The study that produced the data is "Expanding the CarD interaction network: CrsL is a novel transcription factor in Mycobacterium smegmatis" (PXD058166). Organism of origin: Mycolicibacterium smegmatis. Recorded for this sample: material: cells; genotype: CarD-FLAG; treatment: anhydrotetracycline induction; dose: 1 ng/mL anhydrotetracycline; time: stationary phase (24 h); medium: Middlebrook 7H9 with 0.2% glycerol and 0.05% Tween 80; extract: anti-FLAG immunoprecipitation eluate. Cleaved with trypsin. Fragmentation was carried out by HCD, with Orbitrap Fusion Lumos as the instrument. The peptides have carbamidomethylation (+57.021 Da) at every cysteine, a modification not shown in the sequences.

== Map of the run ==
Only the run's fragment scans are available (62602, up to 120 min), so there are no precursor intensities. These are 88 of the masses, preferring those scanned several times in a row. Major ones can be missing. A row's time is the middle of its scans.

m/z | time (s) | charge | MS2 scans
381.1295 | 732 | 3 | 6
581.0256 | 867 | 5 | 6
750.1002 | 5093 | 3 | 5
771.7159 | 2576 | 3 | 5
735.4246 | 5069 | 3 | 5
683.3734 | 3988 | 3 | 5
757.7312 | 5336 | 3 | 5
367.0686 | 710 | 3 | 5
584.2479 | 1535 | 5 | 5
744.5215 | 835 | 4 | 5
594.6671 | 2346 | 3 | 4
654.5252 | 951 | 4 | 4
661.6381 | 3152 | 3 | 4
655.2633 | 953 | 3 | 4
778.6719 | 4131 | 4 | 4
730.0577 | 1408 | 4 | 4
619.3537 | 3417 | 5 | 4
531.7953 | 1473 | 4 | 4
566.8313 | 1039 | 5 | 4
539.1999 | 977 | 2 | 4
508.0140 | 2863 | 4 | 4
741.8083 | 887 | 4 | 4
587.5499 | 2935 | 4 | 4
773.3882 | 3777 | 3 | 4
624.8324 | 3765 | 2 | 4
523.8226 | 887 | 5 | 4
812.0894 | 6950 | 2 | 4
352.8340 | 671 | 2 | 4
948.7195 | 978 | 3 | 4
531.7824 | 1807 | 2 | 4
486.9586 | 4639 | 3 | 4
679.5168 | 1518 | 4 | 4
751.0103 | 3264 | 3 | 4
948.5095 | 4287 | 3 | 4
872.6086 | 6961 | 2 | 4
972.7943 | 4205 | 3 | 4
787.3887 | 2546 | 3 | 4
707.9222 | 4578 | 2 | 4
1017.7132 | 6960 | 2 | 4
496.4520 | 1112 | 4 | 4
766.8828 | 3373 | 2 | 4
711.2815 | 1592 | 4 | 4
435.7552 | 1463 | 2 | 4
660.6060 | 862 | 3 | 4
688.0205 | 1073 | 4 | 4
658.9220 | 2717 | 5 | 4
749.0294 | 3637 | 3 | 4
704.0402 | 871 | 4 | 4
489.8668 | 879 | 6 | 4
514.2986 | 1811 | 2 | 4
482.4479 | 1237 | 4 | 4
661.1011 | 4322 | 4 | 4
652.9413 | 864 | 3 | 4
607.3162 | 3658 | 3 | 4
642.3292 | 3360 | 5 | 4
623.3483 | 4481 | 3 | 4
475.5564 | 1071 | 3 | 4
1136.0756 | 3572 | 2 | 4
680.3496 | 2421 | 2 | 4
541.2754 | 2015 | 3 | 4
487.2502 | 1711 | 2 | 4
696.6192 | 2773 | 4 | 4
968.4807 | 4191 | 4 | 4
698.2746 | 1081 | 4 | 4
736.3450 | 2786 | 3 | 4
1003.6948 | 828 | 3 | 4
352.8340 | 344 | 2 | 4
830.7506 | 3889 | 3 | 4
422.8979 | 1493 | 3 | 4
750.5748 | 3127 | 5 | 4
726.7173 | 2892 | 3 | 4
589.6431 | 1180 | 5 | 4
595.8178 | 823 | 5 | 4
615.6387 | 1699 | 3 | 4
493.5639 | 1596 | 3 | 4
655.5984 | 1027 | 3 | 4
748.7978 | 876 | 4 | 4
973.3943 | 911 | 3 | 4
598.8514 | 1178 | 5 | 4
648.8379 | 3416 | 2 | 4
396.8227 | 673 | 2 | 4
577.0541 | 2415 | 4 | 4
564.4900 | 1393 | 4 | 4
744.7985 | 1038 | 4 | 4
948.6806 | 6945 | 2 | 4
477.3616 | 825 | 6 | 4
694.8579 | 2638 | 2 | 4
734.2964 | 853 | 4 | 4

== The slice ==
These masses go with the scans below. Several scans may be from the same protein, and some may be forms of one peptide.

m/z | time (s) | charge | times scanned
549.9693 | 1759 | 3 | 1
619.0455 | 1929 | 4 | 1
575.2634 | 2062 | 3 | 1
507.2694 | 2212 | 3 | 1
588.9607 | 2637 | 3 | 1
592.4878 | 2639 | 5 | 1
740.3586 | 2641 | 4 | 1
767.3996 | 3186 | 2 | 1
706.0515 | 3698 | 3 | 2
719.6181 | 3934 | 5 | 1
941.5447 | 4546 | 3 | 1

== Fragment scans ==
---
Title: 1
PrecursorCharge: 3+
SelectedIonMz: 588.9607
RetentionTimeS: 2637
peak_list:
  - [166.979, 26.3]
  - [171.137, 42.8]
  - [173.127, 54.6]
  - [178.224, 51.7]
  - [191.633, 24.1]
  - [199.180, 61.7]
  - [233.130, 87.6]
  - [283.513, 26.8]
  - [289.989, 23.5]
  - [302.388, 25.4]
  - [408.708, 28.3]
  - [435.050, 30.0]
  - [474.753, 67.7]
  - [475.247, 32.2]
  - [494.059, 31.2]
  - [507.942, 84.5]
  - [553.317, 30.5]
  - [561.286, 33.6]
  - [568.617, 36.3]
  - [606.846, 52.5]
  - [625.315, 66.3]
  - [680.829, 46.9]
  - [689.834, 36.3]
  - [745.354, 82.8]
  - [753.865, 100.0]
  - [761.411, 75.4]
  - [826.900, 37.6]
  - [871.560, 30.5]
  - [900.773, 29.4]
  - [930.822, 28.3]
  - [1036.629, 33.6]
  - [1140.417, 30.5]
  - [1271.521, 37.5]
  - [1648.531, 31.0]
Assignments: none made
Sequence: none found

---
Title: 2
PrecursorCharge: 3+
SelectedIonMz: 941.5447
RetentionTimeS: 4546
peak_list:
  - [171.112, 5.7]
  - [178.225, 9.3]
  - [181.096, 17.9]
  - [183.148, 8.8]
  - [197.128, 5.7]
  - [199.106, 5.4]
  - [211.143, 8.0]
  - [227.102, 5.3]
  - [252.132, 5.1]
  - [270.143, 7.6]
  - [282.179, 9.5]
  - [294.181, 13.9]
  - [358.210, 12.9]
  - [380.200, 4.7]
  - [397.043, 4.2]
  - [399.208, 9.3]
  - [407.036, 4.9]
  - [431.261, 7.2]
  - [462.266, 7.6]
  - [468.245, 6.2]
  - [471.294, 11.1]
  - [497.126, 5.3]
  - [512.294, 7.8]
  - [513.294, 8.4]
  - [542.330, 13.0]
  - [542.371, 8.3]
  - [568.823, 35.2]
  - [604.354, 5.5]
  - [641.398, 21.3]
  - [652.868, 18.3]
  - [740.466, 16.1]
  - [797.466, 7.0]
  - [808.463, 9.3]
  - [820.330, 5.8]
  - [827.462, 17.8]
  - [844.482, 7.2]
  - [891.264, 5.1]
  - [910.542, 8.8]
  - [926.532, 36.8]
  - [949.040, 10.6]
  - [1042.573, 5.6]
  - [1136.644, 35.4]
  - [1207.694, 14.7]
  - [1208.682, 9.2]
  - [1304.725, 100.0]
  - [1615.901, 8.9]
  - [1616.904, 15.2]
Assignments: 171.112 = int. AV; 181.096 = int. PT-H2O; 183.148 = int. PI-CO; 197.128 = b2; 199.106 = int. PT; 211.143 = int. PI; 227.102 = int. EP; 252.132 = int. APT-H2O; 270.143 = int. APT; 282.179 = int. PIA; 358.210 = int. PIF; 399.208 = y3; 431.261 = int. FIAV; 471.294 = int. PIFI; 512.294 = y4; 542.330 = int. PIFIA; 568.823 = y10++; 604.354 = y11++; 641.398 = b6; 652.868 = y12++; 740.466 = b7; 797.466 = y7; 808.463 = y15++; 910.542 = y8; 926.532 = b9; 949.040 = y18++; 1136.644 = y10; 1207.694 = b12; 1304.725 = y12; 1615.901 = y15; 1616.904 = y15 iso1
Sequence: VPIFIAVGEPIAPTLPAPELTALLHSR (0.90)

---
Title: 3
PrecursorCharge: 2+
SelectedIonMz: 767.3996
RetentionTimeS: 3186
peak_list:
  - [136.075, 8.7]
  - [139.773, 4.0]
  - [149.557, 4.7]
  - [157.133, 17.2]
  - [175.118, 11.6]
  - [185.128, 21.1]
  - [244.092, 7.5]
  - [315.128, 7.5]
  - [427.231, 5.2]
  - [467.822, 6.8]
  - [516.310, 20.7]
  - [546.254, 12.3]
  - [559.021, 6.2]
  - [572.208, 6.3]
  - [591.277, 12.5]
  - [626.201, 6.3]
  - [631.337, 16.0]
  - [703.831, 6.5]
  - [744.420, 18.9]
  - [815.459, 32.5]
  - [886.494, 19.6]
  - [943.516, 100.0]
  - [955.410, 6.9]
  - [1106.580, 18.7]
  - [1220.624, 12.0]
Assignments: 136.075 = immonium Y; 157.133 = a2; 175.118 = y1; 185.128 = b2; 244.092 = int. EN; 315.128 = int. AEN; 516.310 = y4; 591.277 = b5; 631.337 = y5; 744.420 = y6; 815.459 = y7; 886.494 = y8; 943.516 = y9; 1106.580 = y10; 1220.624 = y11
Sequence: LAENYGAALDEVLR (0.99)

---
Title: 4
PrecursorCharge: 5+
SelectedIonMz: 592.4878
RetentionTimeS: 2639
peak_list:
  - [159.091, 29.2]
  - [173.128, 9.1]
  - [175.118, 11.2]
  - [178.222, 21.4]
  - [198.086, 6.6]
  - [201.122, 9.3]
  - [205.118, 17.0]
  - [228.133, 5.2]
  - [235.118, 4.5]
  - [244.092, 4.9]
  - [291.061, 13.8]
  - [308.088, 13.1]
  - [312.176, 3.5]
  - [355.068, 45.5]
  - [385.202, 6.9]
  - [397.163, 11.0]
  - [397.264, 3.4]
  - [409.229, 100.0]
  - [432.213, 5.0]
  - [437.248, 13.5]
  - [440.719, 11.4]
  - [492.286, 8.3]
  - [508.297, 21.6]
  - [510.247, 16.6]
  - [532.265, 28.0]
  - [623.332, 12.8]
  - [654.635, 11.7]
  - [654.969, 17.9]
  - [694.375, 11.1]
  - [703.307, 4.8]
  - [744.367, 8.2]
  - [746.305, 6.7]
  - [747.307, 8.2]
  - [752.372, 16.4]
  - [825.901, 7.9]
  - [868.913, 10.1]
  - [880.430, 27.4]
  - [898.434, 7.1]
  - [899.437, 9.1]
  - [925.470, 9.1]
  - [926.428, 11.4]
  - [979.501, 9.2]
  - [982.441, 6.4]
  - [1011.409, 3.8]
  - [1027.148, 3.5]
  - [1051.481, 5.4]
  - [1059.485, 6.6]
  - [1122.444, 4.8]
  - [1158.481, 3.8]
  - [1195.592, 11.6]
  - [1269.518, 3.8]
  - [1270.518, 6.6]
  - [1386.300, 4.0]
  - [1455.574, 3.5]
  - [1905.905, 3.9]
Assignments: 159.091 = immonium W; 175.118 = y1; 205.118 = y3++; 228.133 = int. QV; 235.118 = int. PH; 244.092 = int. QD; 312.176 = y2; 397.163 = b3; 409.229 = y3; 440.719 = b7++; 508.297 = y4; 510.247 = b4; 623.332 = b5; 694.375 = y5; 752.372 = b6; 868.913 = y15++; 880.430 = b7; 926.428 = y16++; 979.501 = b8; 1059.485 = b19++; 1195.592 = y10
Sequence: MQHLLEQVQDSYGPHPAGEFWVPHR (0.99)

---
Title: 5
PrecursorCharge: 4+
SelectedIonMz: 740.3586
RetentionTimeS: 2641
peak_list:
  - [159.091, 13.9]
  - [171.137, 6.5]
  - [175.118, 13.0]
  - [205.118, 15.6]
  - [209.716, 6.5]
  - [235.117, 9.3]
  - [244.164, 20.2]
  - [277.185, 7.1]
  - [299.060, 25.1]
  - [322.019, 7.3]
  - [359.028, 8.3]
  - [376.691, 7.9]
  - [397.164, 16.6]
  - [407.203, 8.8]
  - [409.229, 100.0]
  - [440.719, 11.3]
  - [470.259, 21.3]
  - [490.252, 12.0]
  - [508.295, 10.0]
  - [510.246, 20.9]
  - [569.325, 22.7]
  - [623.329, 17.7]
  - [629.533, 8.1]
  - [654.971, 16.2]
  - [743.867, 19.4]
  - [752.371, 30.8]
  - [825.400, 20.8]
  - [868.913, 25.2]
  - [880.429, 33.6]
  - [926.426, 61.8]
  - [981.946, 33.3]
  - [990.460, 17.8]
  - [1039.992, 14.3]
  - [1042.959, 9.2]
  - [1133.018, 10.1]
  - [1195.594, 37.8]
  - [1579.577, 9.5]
The same neutral mass as scan 4, at another charge and at about the same time. Recurring here: that scan's b7++, y1, y3, y3++, y4, y10, y15++ and y16++.
Assignments: 159.091 = immonium W; 175.118 = y1; 205.118 = y3++; 235.117 = int. PH; 376.691 = b6++; 397.164 = b3; 409.229 = y3; 440.719 = b7++; 470.259 = int. LEQV; 490.252 = b8++; 508.295 = y4; 510.246 = b4; 623.329 = b5; 743.867 = y13++; 752.371 = b6; 825.400 = y14++; 868.913 = y15++; 880.429 = b7; 926.426 = y16++; 981.946 = y17-NH3++; 990.460 = y17++; 1039.992 = y18++; 1133.018 = b20++; 1195.594 = y10
Sequence: MQHLLEQVQDSYGPHPAGEFWVPHR (0.99)

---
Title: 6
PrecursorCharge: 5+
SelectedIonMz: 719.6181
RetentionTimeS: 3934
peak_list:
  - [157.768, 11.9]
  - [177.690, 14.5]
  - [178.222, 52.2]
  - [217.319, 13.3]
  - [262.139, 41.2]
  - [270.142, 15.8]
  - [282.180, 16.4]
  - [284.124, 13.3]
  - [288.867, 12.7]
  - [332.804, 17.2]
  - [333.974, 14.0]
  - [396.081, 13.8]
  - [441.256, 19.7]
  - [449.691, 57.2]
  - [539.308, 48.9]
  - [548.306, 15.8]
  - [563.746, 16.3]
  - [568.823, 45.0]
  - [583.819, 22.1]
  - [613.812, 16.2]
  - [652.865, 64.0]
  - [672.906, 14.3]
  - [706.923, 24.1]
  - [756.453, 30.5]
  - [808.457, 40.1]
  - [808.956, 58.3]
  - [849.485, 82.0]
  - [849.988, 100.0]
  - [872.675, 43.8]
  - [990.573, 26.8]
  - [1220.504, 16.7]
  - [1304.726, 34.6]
Against scan 2, this peptide measures about 771.44 Da heavier. Shared peaks include scan 2's y10++, y12, y12++ and y15++.
Assignments: 270.142 = int. APT; 282.180 = int. PIA; 284.124 = int. GEP; 539.308 = y15+++; 568.823 = y10++; 652.865 = y12++; 706.923 = b12++; 756.453 = b13++; 808.457 = y15++; 808.956 = y15++ iso1; 849.485 = b15++; 849.988 = b15++ iso1; 990.573 = b28+++; 1304.726 = y12
Sequence: NLYRPKVPIFIAVGEPIAPTLPAPELTALLHSR (0.60); alternatively none of these (0.40)

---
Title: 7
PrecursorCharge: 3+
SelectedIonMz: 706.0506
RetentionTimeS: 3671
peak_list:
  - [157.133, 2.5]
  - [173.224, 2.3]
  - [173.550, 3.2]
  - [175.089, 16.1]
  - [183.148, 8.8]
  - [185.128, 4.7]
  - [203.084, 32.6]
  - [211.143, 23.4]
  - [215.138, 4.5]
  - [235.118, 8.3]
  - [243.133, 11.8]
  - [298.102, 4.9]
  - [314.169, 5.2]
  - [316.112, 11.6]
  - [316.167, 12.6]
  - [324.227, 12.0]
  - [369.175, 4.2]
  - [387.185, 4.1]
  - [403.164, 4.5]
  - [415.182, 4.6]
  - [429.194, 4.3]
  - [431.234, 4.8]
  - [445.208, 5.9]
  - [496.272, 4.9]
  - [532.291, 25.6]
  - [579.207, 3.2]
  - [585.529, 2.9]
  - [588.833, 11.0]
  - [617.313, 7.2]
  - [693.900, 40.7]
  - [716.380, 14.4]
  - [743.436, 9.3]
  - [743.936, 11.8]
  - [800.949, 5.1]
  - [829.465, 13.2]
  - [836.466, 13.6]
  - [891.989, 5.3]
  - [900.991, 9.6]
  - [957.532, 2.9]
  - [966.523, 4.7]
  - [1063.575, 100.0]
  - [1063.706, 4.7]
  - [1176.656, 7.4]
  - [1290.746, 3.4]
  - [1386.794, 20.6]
Assignments: 157.133 = int. AI-CO; 175.089 = a2; 183.148 = int. PI-CO; 185.128 = int. AI; 203.084 = b2; 211.143 = int. PI; 215.138 = int. IE-CO; 235.118 = int. PH; 243.133 = int. IE; 298.102 = int. EAD-H2O; 314.169 = int. AIE; 316.112 = int. EAD; 316.167 = b3; 324.227 = int. PII; 415.182 = int. EADV; 429.194 = int. IEAD; 431.234 = y4; 445.208 = b4; 532.291 = y9++; 588.833 = y10++; 617.313 = y5; 693.900 = y12++; 716.380 = y6; 743.436 = y13++; 743.936 = y13++ iso1; 800.949 = y14++; 829.465 = y7; 836.466 = y15++; 891.989 = y16-H2O++; 900.991 = y16++; 957.532 = y17++; 966.523 = y8; 1063.575 = y9; 1176.656 = y10; 1386.794 = y12
Sequence: MAIEADVPIIPHIVWGAQR (0.99)

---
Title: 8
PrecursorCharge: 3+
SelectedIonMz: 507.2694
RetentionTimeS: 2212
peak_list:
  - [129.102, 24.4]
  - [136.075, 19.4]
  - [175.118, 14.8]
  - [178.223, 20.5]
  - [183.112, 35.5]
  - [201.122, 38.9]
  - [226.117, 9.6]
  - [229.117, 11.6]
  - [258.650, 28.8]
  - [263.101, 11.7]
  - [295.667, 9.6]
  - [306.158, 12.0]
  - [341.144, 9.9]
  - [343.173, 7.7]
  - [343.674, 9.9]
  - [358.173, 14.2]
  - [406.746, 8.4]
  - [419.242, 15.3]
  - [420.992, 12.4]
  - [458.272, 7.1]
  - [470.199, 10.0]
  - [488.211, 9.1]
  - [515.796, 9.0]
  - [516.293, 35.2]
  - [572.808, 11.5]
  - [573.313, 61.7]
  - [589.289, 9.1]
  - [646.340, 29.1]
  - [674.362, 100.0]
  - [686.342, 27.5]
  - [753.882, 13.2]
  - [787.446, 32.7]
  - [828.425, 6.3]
Assignments: 175.118 = y1; 201.122 = a2; 229.117 = b2; 258.650 = y4++; 263.101 = int. FD; 306.158 = y2; 358.173 = b3-H2O; 419.242 = y3; 458.272 = y8++; 516.293 = y4; 572.808 = y10++; 573.313 = y5; 646.340 = y11++; 674.362 = y6; 787.446 = y7; 828.425 = b7-H2O
Sequence: EVFDNKITGPIMR (0.99)

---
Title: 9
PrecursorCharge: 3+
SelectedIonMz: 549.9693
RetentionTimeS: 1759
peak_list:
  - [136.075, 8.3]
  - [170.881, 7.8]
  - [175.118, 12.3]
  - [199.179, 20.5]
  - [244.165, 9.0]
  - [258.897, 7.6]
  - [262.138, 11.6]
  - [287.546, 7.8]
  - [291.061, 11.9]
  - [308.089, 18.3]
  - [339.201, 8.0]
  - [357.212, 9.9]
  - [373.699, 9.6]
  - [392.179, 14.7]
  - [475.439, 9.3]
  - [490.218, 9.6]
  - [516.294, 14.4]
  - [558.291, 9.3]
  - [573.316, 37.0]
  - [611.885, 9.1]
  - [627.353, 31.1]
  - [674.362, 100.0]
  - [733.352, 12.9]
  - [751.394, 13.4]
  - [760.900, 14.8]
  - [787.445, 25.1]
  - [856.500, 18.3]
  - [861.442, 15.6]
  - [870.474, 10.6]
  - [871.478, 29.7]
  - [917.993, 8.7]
Compared with scan 8, this peptide measures about 128.10 Da heavier. Recurring here: that scan's y1, y4, y5, y6 and y7. Moved by the same mass: that scan's b2 to 357.212 (b3 here).
Assignments: 175.118 = y1; 339.201 = b3-H2O; 357.212 = b3; 516.294 = y4; 558.291 = b10-NH3++; 573.316 = y5; 674.362 = y6; 733.352 = b6; 751.394 = y13-H2O++; 787.445 = y7; 861.442 = b7
Sequence: KEVFDNKITGPIMR (0.99)

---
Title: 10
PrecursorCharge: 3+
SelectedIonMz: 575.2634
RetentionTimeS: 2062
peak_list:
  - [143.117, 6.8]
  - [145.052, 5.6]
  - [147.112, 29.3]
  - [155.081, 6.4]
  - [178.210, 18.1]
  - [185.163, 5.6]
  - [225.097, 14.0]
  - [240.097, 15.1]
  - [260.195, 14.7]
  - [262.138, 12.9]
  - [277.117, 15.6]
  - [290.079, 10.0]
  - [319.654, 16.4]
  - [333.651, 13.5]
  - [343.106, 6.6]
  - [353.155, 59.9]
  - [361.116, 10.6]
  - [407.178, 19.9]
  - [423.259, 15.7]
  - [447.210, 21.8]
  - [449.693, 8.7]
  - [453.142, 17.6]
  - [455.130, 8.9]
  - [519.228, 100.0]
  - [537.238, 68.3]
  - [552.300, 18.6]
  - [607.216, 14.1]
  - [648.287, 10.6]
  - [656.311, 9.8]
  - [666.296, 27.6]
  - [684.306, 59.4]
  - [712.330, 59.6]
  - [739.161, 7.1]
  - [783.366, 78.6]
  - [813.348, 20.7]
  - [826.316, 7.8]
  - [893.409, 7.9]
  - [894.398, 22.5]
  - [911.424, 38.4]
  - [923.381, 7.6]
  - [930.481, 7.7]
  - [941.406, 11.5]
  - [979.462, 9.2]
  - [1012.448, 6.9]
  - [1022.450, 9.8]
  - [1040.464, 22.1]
Assignments: 147.112 = y1; 225.097 = b2; 260.195 = y2; 277.117 = int. FE; 290.079 = int. CE; 333.651 = b7-H2O++; 343.106 = int. ACE-H2O; 353.155 = b4; 361.116 = int. ACE; 407.178 = b8++; 423.259 = y3; 447.210 = y7-H2O++; 453.142 = int. CEY; 519.228 = b6-H2O; 537.238 = b6; 552.300 = y4; 656.311 = a7; 666.296 = b7-H2O; 684.306 = b7; 712.330 = y5; 783.366 = y6; 813.348 = b8; 893.409 = y7-H2O; 894.398 = y7-NH3; 911.424 = y7; 941.406 = b9; 1012.448 = b10; 1022.450 = y8-H2O; 1040.464 = y8
Sequence: HSGAPSFEQACEYLK (0.99)

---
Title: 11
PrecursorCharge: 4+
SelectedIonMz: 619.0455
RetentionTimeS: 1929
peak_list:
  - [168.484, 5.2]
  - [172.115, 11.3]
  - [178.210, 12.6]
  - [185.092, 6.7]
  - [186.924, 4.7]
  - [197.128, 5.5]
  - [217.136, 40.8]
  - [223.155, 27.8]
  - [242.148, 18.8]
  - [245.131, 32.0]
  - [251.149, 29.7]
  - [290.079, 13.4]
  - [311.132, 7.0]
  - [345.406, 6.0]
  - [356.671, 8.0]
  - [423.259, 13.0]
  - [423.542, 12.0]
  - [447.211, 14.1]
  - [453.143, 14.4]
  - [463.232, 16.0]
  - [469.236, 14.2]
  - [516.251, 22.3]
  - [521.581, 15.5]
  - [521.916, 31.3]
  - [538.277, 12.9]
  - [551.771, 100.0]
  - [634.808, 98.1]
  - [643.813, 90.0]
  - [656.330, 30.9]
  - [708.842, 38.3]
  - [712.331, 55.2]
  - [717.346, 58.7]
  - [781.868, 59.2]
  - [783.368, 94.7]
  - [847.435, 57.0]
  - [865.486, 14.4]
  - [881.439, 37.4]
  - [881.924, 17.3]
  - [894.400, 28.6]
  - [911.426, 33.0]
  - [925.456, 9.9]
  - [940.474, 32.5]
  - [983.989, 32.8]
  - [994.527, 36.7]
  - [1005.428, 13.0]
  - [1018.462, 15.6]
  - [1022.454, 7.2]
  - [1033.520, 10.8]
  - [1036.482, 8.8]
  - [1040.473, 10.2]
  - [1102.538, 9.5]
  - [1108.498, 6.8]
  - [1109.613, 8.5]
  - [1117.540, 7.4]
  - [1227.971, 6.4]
Against scan 10, this peptide measures about 749.38 Da heavier. Recurring here: scan 10's y3, y5, y6, y7 and y8. Moved by the same mass, divided by the ion's charge: scan 10's b4 to 1102.538 (b10 here), b8++ to 781.868 (b14++ here).
Assignments: 185.092 = int. PS; 223.155 = a2; 251.149 = b2; 290.079 = int. CE; 356.671 = y5++; 423.259 = y3; 447.211 = y7-H2O++; 453.143 = int. CEY; 516.251 = b9++; 521.581 = b14+++; 551.771 = b10++; 634.808 = b12-H2O++; 643.813 = b12++; 712.331 = y5; 717.346 = b13++; 781.868 = b14++; 783.368 = y6; 894.400 = y7-NH3; 911.426 = y7; 1022.454 = y8-H2O; 1040.473 = y8; 1102.538 = b10
Sequence: HIEVDRHSGAPSFEQACEYLK (0.90)

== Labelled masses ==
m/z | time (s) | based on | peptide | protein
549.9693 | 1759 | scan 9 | KEVFDNKITGPIMR | Acyltransferase family protein (A0R634)
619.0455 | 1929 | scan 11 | HIEVDRHSGAPSFEQACEYLK | Acyltransferase family protein (A0R634)
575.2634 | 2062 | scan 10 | HSGAPSFEQACEYLK | Acyltransferase family protein (A0R634)
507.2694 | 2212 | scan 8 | EVFDNKITGPIMR | Acyltransferase family protein (A0R634)
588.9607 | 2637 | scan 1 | not assigned | -
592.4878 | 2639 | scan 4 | MQHLLEQVQDSYGPHPAGEFWVPHR | Acyltransferase family protein (A0R634)
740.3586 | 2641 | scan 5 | MQHLLEQVQDSYGPHPAGEFWVPHR | Acyltransferase family protein (A0R634)
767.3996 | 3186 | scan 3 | LAENYGAALDEVLR | rplA
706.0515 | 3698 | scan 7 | MAIEADVPIIPHIVWGAQR | Acyltransferase family protein (A0R634)
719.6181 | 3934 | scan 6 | NLYRPKVPIFIAVGEPIAPTLPAPELTALLHSR (uncertain) | Acyltransferase family protein (A0R634), if the peptide is right
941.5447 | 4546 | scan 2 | VPIFIAVGEPIAPTLPAPELTALLHSR | Acyltransferase family protein (A0R634)

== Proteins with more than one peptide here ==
- Scans 2, 4, 5, 7, 8, 9, 10 and 11: 7 peptides of Acyltransferase family protein (MSMEG_6409, A0R634). These scans cover residues 71-84, 88-108, 137-155 and 170-221 of its 263 residues. Scan 6 may belong here too.